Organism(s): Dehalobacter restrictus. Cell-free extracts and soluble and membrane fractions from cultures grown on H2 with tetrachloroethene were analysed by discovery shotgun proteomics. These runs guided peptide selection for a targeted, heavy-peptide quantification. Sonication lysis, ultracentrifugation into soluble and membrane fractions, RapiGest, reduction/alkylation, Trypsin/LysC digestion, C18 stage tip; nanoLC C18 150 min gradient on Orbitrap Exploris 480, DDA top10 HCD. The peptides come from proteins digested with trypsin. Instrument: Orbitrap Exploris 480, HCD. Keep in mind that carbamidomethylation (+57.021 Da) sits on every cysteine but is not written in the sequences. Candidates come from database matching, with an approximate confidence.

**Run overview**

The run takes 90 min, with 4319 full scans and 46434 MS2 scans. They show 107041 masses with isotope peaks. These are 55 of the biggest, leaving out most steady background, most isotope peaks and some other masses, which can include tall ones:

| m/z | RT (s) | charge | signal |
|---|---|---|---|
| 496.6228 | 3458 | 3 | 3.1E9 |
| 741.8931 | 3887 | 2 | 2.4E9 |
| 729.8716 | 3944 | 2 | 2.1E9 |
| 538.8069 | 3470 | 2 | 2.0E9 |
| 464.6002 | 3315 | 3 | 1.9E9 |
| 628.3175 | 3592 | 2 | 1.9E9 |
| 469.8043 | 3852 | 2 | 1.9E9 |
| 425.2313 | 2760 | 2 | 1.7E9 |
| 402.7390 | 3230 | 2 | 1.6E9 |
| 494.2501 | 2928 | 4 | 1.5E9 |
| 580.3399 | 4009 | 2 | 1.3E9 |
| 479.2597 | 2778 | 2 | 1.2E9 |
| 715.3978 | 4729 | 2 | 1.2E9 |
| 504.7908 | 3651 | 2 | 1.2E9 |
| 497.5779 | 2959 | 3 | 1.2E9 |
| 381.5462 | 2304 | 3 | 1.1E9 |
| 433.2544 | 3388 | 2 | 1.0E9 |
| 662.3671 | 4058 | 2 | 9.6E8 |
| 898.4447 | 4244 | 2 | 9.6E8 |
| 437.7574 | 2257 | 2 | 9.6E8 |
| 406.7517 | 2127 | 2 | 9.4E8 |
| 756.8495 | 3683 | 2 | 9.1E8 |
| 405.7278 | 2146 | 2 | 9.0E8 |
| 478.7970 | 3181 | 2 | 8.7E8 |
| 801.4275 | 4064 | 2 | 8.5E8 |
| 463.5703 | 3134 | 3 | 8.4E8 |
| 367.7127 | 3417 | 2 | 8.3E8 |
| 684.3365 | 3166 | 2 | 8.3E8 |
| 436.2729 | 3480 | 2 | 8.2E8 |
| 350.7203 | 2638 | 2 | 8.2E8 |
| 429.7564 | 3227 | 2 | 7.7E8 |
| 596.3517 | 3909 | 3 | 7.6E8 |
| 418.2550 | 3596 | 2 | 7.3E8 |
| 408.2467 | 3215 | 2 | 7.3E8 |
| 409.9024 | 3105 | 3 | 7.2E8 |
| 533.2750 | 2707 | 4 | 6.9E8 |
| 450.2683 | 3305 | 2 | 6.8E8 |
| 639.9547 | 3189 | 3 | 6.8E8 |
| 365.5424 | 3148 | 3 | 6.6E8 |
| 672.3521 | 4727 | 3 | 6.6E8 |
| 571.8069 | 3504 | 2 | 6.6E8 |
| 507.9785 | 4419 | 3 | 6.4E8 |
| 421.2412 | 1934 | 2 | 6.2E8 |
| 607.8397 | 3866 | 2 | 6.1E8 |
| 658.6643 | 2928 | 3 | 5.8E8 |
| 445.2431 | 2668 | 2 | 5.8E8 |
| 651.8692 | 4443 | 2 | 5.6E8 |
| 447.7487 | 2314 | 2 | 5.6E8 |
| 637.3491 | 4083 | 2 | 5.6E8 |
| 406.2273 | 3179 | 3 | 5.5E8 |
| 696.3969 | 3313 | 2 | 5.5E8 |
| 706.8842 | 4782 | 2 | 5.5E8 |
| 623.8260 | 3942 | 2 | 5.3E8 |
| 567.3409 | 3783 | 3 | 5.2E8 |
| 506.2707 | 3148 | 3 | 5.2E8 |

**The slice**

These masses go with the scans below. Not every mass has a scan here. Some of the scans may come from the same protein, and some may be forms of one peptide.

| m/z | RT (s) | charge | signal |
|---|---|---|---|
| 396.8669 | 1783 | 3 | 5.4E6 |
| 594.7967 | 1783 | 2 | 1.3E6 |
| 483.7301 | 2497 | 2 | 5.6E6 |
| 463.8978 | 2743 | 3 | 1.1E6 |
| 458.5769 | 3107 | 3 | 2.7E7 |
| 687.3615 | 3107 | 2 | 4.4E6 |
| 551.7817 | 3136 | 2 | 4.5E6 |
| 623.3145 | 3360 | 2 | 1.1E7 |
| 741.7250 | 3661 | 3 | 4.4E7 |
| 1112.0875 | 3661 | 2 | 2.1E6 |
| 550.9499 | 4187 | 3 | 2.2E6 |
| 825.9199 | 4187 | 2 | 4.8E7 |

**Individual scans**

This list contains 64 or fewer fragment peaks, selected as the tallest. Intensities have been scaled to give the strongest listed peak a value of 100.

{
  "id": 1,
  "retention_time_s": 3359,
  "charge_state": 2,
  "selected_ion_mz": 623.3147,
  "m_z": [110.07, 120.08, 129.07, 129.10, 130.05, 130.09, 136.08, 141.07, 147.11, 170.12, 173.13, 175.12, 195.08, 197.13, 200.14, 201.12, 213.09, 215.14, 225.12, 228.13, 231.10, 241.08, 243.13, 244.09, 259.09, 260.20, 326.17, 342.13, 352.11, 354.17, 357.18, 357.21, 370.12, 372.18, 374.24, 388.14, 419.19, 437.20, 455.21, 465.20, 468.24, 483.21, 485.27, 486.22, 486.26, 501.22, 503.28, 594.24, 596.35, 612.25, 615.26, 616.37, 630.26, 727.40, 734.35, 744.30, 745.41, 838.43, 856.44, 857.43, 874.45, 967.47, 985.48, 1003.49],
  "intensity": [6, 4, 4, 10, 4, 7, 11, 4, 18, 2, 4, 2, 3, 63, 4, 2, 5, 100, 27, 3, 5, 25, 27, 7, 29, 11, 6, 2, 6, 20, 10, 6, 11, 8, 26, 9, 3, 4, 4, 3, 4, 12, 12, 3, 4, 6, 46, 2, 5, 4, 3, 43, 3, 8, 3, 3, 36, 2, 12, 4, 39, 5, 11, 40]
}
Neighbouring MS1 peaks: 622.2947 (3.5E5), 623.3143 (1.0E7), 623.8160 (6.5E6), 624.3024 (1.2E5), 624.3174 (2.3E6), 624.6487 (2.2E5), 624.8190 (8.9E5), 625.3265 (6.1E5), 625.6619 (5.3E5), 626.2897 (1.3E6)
Top hit: ELEEEIENLK - confident, 99%
Annotated peaks:
* 129.10 = y1-18
* 130.09 = y1-17
* 147.11 = y1
* 200.14 = internal NL-28
* 215.14 = a2
* 225.12 = b2-18
* 228.13 = internal NL
* 231.10 = internal EE-28
* 241.08 = internal EE-18
* 243.13 = b2
* 244.09 = internal EN
* 259.09 = internal EE
* 260.20 = y2
* 354.17 = b3-18
* 357.18 = internal IEN
* 357.21 = y3-17
* 370.12 = internal EEE-18
* 372.18 = b3
* 374.24 = y3
* 388.14 = internal EEE
* 483.21 = b4-18
* 485.27 = y4-18
* 486.22 = internal EIEN
* 486.26 = y4-17
* 501.22 = b4
* 503.28 = y4
* 612.25 = b5-18
* 616.37 = y5
* 630.26 = b5
* 727.40 = y6-18
* 745.41 = y6
* 856.44 = y7-18
* 857.43 = y7-17
* 874.45 = y7
* 985.48 = y8-18
* 1003.49 = y8

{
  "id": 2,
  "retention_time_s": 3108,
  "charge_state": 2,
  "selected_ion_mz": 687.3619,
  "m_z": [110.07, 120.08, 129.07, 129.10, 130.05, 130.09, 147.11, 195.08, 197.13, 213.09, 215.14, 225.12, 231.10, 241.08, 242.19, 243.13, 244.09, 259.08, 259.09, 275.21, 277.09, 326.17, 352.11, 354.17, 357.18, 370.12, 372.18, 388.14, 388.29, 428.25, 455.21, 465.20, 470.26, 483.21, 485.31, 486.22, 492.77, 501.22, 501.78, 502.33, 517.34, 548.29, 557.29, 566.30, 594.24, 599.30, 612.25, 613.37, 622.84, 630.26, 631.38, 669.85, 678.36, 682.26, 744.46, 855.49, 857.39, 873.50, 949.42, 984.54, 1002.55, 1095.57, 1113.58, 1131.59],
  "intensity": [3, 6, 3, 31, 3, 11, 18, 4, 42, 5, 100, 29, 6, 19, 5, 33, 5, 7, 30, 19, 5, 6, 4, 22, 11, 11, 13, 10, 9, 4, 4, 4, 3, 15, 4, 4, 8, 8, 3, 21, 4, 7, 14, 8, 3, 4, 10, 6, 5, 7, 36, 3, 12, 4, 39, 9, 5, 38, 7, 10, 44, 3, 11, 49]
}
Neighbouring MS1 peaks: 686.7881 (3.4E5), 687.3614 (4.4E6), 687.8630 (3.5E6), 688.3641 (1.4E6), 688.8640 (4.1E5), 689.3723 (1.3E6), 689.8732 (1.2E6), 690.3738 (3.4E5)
Relative to scan 1, the neutral mass is about 128.09 Da heavier. The peaks in common include scan 1's b2, b3, b4, b5 and y1. Moved by the same mass: scan 1's y2 to 388.29 (y3 here), y3 to 502.33 (y4 here), y4 to 631.38 (y5 here), y5 to 744.46 (y6 here), y6 to 873.50 (y7 here).
Top hit: ELEEEIENLKK - confident, 99%
Annotated peaks:
* 129.10 = y1-18
* 130.09 = y1-17
* 147.11 = y1
* 215.14 = a2
* 225.12 = b2-18
* 231.10 = internal EE-28
* 241.08 = internal EE-18
* 242.19 = internal LK
* 243.13 = b2
* 244.09 = internal EN
* 259.09 = internal EE
* 275.21 = y2
* 354.17 = b3-18
* 357.18 = internal IEN
* 370.12 = internal EEE-18
* 372.18 = b3
* 388.14 = internal EEE
* 388.29 = y3
* 428.25 = y7-18^2
* 470.26 = internal IENL
* 483.21 = b4-18
* 485.31 = y4-17
* 486.22 = internal EIEN
* 492.77 = y8-18^2
* 501.22 = b4
* 501.78 = y8^2
* 502.33 = y4
* 557.29 = y9-18^2
* 566.30 = y9^2
* 612.25 = b5-18
* 613.37 = y5-18
* 622.84 = y10^2
* 630.26 = b5
* 631.38 = y5
* 678.36 = prec-18^2
* 744.46 = y6
* 855.49 = y7-18
* 873.50 = y7
* 984.54 = y8-18
* 1002.55 = y8
* 1113.58 = y9-18
* 1131.59 = y9

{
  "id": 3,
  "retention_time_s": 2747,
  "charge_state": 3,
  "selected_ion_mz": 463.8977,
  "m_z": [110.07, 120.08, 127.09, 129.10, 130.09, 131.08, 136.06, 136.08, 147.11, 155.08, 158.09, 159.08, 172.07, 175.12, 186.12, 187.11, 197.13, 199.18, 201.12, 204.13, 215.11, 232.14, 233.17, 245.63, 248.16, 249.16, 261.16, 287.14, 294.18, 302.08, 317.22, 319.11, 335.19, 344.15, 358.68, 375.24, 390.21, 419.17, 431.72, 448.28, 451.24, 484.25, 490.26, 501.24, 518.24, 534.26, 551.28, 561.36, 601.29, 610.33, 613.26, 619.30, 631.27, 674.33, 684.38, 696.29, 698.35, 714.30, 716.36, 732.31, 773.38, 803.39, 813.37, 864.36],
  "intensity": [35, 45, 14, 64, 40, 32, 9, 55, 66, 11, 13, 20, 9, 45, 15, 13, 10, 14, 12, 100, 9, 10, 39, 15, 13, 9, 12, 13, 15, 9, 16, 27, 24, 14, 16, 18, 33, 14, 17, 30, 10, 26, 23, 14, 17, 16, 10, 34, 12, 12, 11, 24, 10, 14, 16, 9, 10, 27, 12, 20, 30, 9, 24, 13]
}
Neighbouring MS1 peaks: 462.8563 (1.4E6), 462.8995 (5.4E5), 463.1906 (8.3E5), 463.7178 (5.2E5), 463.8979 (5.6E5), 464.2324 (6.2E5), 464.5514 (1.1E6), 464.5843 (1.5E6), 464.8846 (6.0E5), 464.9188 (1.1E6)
Top hit: DRM(+15.99)VVGPEDISR - confident, 99%
Annotated peaks:
* 158.09 = y1-17
* 175.12 = y1
* 358.68 = y6^2
* 375.24 = y3
* 419.17 = b3
* 490.26 = y4
* 518.24 = b4
* 601.29 = y5-18
* 610.33 = b6-64
* 619.30 = y5
* 674.33 = b6
* 698.35 = y6-18
* 716.36 = y6
* 773.38 = y7

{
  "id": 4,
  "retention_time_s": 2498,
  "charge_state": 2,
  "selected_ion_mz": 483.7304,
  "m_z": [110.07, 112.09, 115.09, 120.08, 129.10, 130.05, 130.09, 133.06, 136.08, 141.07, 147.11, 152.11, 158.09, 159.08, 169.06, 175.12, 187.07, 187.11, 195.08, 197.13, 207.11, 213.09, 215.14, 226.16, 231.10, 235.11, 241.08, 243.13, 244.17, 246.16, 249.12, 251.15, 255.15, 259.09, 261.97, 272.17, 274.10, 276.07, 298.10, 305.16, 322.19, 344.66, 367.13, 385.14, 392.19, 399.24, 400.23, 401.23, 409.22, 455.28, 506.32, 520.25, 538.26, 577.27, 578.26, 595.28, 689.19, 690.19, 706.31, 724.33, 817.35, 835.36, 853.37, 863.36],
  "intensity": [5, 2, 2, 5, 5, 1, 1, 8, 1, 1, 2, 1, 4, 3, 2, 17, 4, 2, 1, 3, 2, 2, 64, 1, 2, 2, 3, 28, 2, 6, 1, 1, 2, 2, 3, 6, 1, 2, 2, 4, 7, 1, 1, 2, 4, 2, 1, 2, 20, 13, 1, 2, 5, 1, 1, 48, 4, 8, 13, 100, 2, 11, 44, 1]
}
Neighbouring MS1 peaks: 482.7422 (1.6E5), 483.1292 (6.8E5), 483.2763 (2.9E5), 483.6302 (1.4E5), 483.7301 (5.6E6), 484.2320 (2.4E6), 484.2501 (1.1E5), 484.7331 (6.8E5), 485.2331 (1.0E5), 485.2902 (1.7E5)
Top hit: LEEGESFR - confident, 99%
Annotated peaks:
* 112.09 = imm. R-17
* 120.08 = imm. F
* 158.09 = y1-17
* 159.08 = internal EG-28
* 169.06 = internal EG-18
* 175.12 = y1
* 187.07 = internal EG
* 207.11 = internal SF-28
* 215.14 = a2
* 231.10 = internal EE-28
* 235.11 = internal SF
* 241.08 = internal EE-18
* 243.13 = b2
* 259.09 = internal EE
* 274.10 = internal GES
* 305.16 = y2-17
* 322.19 = y2
* 392.19 = y3-17
* 409.22 = y3
* 520.25 = y4-18
* 538.26 = y4
* 577.27 = y5-18
* 578.26 = y5-17
* 595.28 = y5
* 706.31 = y6-18
* 724.33 = y6
* 835.36 = y7-18
* 853.37 = y7

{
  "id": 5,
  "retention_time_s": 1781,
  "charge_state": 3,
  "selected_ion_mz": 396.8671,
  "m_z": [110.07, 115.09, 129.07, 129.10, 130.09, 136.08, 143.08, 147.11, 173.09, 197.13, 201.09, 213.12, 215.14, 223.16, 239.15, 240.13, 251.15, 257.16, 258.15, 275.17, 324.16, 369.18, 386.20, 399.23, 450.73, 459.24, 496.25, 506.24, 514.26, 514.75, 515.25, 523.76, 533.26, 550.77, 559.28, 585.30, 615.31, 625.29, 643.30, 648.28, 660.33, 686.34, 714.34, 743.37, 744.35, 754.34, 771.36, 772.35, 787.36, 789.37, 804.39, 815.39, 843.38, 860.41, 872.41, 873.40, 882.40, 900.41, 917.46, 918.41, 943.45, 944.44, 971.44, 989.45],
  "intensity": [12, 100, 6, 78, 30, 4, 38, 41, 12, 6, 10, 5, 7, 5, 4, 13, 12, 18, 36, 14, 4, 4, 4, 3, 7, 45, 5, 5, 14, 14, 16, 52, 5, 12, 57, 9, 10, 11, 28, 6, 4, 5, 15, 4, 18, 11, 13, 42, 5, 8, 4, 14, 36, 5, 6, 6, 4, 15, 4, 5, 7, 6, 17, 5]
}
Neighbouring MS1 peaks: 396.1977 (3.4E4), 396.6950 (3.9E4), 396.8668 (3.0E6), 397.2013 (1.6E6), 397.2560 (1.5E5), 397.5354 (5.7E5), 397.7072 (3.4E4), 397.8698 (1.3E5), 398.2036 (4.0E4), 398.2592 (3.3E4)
Top hit: AAEIRDEEQK - confident, 99%
Annotated peaks:
* 115.09 = a2
* 129.10 = y1-18
* 130.09 = y1-17
* 143.08 = b2
* 147.11 = y1
* 173.09 = internal AE-28
* 201.09 = internal AE
* 257.16 = y2-18
* 258.15 = y2-17
* 275.17 = y2
* 386.20 = y3-18
* 399.23 = internal EIR
* 450.73 = y7-17^2
* 459.24 = y7^2
* 514.26 = internal EIRD
* 514.75 = y8-18^2
* 515.25 = y4-18
* 523.76 = y8^2
* 533.26 = y4
* 550.77 = y9-17^2
* 559.28 = y9^2
* 648.28 = y5
* 787.36 = y6-17
* 804.39 = y6

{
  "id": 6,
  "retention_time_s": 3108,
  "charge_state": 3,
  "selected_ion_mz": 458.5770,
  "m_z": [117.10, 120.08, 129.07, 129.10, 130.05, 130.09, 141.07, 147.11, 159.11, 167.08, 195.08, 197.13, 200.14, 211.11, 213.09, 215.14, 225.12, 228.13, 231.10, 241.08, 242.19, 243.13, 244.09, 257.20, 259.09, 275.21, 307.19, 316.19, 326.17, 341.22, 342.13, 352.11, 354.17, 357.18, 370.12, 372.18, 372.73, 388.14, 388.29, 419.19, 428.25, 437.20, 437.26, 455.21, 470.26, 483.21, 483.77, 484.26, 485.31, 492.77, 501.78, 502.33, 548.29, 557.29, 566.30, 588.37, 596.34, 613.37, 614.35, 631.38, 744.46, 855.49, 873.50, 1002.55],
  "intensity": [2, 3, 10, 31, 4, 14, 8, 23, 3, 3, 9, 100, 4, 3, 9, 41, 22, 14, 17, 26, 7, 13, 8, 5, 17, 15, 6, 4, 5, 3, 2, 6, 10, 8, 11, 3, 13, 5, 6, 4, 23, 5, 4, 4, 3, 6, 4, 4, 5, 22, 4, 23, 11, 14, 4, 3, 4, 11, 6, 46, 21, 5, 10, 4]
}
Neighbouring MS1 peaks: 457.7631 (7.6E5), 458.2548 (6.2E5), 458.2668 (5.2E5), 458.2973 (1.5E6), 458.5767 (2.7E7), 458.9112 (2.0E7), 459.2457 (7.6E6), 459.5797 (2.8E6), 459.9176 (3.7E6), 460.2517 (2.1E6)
The same neutral mass as scan 2, in a different charge state and at about the same time. Recurring here: scan 2's y3, y4, y5, y6, y7, y8, y8^2 and y9^2.
Top hit: ELEEEIENLKK - confident, 99%
Annotated peaks:
* 129.10 = y1-18
* 130.09 = y1-17
* 147.11 = y1
* 200.14 = internal NL-28
* 215.14 = a2
* 225.12 = b2-18
* 228.13 = internal NL
* 231.10 = internal EE-28
* 241.08 = internal EE-18
* 242.19 = internal LK
* 243.13 = b2
* 244.09 = internal EN
* 257.20 = y2-18
* 259.09 = internal EE
* 275.21 = y2
* 307.19 = y5-18^2
* 316.19 = y5^2
* 354.17 = b3-18
* 357.18 = internal IEN
* 370.12 = internal EEE-18
* 372.18 = b3
* 372.73 = y6^2
* 388.14 = internal EEE
* 388.29 = y3
* 428.25 = y7-18^2
* 437.26 = y7^2
* 470.26 = internal IENL
* 483.21 = b4-18
* 485.31 = y4-17
* 492.77 = y8-18^2
* 501.78 = y8^2
* 502.33 = y4
* 557.29 = y9-18^2
* 566.30 = y9^2
* 613.37 = y5-18
* 614.35 = y5-17
* 631.38 = y5
* 744.46 = y6
* 855.49 = y7-18
* 873.50 = y7
* 1002.55 = y8

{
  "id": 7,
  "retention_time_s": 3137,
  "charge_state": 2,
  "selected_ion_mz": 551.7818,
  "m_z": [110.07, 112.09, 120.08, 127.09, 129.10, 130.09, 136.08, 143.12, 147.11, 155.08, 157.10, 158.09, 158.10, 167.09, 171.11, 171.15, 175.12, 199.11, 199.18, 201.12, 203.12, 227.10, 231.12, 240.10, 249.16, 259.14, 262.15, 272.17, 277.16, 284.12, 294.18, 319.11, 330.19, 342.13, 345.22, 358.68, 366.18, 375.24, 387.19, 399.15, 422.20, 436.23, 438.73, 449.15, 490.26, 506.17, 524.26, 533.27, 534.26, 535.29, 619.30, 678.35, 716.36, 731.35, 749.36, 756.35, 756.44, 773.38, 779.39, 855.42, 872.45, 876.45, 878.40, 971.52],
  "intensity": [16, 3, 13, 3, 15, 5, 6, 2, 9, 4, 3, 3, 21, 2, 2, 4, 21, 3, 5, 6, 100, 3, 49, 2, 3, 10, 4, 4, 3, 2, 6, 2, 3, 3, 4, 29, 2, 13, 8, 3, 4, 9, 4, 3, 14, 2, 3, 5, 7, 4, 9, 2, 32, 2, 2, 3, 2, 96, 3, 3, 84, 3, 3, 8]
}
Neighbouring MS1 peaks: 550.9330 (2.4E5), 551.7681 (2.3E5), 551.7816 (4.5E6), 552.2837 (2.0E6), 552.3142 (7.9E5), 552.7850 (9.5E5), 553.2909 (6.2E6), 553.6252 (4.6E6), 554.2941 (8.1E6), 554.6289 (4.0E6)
Relative to scan 3, the neutral mass is about 287.12 Da lighter. The peaks in common include scan 3's y1, y3, y4, y5, y6, y6^2 and y7. Moved by the same mass: that scan's b4 to 231.12 (b2 here).
Top hit: MVVGPEDISR - confident, 99%
Annotated peaks:
* 112.09 = imm. R-17
* 127.09 = internal GP-28
* 129.10 = internal VG-28
* 155.08 = internal GP
* 157.10 = internal VG
* 158.09 = y1-17
* 175.12 = y1
* 199.11 = internal PE-28
* 201.12 = internal IS
* 203.12 = a2
* 227.10 = internal PE
* 231.12 = b2
* 262.15 = y2
* 284.12 = internal GPE
* 330.19 = b3
* 342.13 = internal PED
* 358.68 = y6^2
* 375.24 = y3
* 387.19 = y7^2
* 399.15 = internal GPED
* 490.26 = y4
* 619.30 = y5
* 716.36 = y6
* 756.35 = y7-17
* 773.38 = y7
* 855.42 = y8-17
* 872.45 = y8
* 971.52 = y9

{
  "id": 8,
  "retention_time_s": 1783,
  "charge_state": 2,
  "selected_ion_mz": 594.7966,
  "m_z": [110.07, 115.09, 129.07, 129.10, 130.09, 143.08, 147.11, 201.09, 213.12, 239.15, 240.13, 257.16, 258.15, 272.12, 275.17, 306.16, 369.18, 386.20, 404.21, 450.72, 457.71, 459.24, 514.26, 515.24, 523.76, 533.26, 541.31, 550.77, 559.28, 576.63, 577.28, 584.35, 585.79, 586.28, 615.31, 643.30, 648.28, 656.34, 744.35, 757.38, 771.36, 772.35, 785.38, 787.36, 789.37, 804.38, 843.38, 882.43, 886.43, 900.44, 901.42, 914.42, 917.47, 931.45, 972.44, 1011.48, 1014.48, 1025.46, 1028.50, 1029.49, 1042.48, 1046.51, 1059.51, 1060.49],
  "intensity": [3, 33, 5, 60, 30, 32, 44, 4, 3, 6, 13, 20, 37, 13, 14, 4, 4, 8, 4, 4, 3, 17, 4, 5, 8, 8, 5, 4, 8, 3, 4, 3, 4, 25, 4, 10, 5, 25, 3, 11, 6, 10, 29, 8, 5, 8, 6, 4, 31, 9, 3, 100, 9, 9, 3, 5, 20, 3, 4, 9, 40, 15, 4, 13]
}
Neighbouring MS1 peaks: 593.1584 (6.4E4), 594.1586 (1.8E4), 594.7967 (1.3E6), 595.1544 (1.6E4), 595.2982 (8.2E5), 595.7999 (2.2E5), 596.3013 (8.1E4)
The same neutral mass as scan 5, in a different charge state and at about the same time. Recurring here: scan 5's y1, y2, y4, y5, y6, y7^2, y8^2 and y9^2.
Top hit: AAEIRDEEQK - confident, 99%
Annotated peaks:
* 115.09 = a2
* 129.10 = y1-18
* 130.09 = y1-17
* 143.08 = b2
* 147.11 = y1
* 201.09 = internal AE
* 257.16 = y2-18
* 258.15 = y2-17
* 272.12 = b3
* 275.17 = y2
* 386.20 = y3-18
* 404.21 = y3
* 450.72 = y7-17^2
* 457.71 = b8^2
* 459.24 = y7^2
* 514.26 = internal EIRD
* 515.24 = y4-18
* 523.76 = y8^2
* 533.26 = y4
* 541.31 = b5
* 550.77 = y9-17^2
* 559.28 = y9^2
* 585.79 = prec-18^2
* 586.28 = prec-17^2
* 648.28 = y5
* 656.34 = b6
* 757.38 = a7
* 785.38 = b7
* 787.36 = y6-17
* 804.38 = y6
* 886.43 = a8
* 900.44 = y7-17
* 914.42 = b8
* 917.47 = y7
* 1014.48 = a9
* 1025.46 = b9-17
* 1028.50 = y8-18
* 1029.49 = y8-17
* 1042.48 = b9
* 1046.51 = y8

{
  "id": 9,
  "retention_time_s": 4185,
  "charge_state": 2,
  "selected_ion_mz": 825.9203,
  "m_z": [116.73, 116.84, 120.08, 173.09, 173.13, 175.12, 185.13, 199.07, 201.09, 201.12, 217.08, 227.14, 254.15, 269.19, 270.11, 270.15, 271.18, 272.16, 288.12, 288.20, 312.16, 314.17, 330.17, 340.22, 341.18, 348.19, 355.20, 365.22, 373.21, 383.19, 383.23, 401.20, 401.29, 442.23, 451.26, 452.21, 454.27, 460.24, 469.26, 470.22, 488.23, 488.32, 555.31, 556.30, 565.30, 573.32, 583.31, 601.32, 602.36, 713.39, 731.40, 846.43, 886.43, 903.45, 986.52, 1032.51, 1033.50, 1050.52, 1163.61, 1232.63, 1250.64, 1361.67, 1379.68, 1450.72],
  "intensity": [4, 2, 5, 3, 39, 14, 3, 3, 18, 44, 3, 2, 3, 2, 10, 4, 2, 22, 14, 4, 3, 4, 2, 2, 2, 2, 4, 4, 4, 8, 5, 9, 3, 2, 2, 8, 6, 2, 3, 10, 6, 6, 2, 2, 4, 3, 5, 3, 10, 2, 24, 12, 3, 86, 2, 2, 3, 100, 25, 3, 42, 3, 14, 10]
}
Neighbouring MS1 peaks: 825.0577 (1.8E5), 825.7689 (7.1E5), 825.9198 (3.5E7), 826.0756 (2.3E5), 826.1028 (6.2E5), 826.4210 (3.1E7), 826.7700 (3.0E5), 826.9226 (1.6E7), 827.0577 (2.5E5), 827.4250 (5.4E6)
Top hit: SLAESLFGDENSLIR - confident, 99%
Annotated peaks:
* 120.08 = imm. F
* 173.09 = internal AE-28
* 173.13 = a2
* 175.12 = y1
* 185.13 = internal LA
* 199.07 = internal ES-18
* 201.09 = internal AE
* 201.12 = b2
* 217.08 = internal ES
* 254.15 = b3-18
* 270.11 = internal AES-18
* 271.18 = y2-17
* 272.16 = b3
* 288.12 = internal AES
* 288.20 = y2
* 312.16 = internal ESL-18
* 314.17 = internal LAE
* 330.17 = internal ESL
* 348.19 = internal SLF
* 373.21 = a4
* 383.19 = b4-18
* 401.20 = b4
* 401.29 = y3
* 460.24 = a5
* 470.22 = b5-18
* 488.23 = b5
* 488.32 = y4
* 573.32 = a6
* 583.31 = b6-18
* 601.32 = b6
* 602.36 = y5
* 713.39 = y6-18
* 731.40 = y6
* 846.43 = y7
* 886.43 = y8-17
* 903.45 = y8
* 1032.51 = y9-18
* 1033.50 = y9-17
* 1050.52 = y9
* 1163.61 = y10
* 1232.63 = y11-18
* 1250.64 = y11
* 1361.67 = y12-18
* 1379.68 = y12
* 1450.72 = y13

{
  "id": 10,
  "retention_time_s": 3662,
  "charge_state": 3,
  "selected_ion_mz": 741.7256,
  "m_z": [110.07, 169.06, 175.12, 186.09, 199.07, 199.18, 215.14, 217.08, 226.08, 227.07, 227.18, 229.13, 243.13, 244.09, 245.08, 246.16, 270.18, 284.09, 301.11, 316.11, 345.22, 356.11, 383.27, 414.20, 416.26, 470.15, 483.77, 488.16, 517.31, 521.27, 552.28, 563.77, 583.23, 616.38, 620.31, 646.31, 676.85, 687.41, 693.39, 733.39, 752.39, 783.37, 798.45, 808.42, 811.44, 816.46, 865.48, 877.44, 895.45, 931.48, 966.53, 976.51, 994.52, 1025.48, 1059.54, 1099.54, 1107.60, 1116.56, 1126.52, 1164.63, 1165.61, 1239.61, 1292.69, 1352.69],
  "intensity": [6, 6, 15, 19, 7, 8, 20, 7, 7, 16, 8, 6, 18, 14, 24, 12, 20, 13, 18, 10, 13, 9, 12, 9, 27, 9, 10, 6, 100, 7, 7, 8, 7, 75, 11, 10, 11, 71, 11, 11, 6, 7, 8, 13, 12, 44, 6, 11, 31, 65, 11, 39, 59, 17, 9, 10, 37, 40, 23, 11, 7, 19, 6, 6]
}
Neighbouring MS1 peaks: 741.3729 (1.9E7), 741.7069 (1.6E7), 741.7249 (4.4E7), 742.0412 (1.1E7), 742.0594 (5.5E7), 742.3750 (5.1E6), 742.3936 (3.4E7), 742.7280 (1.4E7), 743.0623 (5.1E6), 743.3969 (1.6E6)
Top hit: LESLLHDSVIGQDEAVTAVAR - confident, 99%
Annotated peaks:
* 110.07 = imm. H
* 175.12 = y1
* 186.09 = internal GQ
* 199.07 = internal ES-18
* 199.18 = internal LL-28
* 215.14 = a2
* 217.08 = internal ES
* 227.18 = internal LL
* 229.13 = y2-17
* 243.13 = b2
* 244.09 = internal QD
* 246.16 = y2
* 270.18 = internal VIG
* 301.11 = internal GQD
* 316.11 = internal DEA
* 345.22 = y3
* 414.20 = internal IGQD
* 416.26 = y4
* 517.31 = y5
* 521.27 = y10-18^2
* 616.38 = y6
* 687.41 = y7
* 693.39 = b6
* 798.45 = y8-18
* 808.42 = b7
* 816.46 = y8
* 877.44 = b8-18
* 895.45 = b8
* 931.48 = y9
* 966.53 = a9
* 976.51 = b9-18
* 994.52 = b9
* 1059.54 = y10
* 1099.54 = y11-17
* 1107.60 = b10
* 1116.56 = y11
* 1164.63 = b11
* 1292.69 = b12
Probably co-isolated: EDENIGVIILTGANHGQGQEK (3+), giving b2 245.08, b4 488.16, y6 646.31, y7 783.37, y10 1025.48, y11 1126.52, y12 1239.61, y13 1352.69

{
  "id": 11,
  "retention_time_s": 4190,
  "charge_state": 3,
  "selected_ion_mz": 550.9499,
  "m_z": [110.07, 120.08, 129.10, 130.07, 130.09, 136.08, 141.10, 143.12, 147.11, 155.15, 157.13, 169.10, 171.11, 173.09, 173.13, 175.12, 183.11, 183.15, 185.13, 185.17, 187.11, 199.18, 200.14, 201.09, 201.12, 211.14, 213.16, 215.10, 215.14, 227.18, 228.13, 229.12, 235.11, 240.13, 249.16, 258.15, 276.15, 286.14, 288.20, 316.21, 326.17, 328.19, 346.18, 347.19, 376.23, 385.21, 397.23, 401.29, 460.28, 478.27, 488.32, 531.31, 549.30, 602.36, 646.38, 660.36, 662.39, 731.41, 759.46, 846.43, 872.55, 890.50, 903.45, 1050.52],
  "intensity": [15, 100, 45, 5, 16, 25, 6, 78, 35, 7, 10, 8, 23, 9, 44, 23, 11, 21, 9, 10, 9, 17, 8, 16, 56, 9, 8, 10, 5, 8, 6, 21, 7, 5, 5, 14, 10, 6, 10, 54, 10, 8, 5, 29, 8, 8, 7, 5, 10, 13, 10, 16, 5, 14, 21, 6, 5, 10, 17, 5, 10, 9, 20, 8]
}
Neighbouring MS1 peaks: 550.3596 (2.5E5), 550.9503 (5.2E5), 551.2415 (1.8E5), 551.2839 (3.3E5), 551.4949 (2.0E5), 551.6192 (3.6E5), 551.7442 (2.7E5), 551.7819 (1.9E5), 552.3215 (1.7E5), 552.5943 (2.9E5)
Same neutral mass as scan 9, in a different charge state and at about the same time. The peaks in common include scan 9's y2, y3, y4, y5, y6, y7, y8 and y9.
Top hit: SLAESLFGDENSLIR - confident, 99%
Annotated peaks:
* 120.08 = imm. F
* 173.13 = a2
* 175.12 = y1
* 183.11 = b2-18
* 201.12 = b2
* 288.20 = y2
* 401.29 = y3
* 488.32 = y4
* 602.36 = y5
* 731.41 = y6
* 846.43 = y7
* 903.45 = y8
* 1050.52 = y9

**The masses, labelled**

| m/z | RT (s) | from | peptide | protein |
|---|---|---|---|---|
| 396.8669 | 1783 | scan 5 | AAEIRDEEQK | AAA domain-containing protein (A0A857DFM6) |
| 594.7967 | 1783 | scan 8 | AAEIRDEEQK | AAA domain-containing protein (A0A857DFM6) |
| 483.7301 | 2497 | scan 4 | LEEGESFR | AAA domain-containing protein (A0A857DFM6) |
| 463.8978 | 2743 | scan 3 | DRM(+15.99)VVGPEDISR | AAA domain-containing protein (A0A857DFM6) |
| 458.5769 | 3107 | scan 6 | ELEEEIENLKK | AAA domain-containing protein (A0A857DFM6) |
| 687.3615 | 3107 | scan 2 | ELEEEIENLKK | AAA domain-containing protein (A0A857DFM6) |
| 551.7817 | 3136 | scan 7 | MVVGPEDISR | AAA domain-containing protein (A0A857DFM6) |
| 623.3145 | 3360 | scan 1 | ELEEEIENLK | AAA domain-containing protein (A0A857DFM6) |
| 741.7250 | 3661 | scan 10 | LESLLHDSVIGQDEAVTAVAR | AAA domain-containing protein (A0A857DFM6) |
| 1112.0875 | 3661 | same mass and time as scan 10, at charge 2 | LESLLHDSVIGQDEAVTAVAR | AAA domain-containing protein (A0A857DFM6) |
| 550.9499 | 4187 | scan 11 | SLAESLFGDENSLIR | AAA domain-containing protein (A0A857DFM6) |
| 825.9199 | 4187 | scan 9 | SLAESLFGDENSLIR | AAA domain-containing protein (A0A857DFM6) |

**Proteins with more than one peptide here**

- Scans 1, 2, 3, 4, 5, 6, 7, 8, 9, 10 and 11: 8 peptides of AAA domain-containing protein (GQ588_02575, A0A857DFM6). These scans cover residues 422-432, 446-455, 474-485, 498-505, 509-529 and 564-578 of its 827 residues.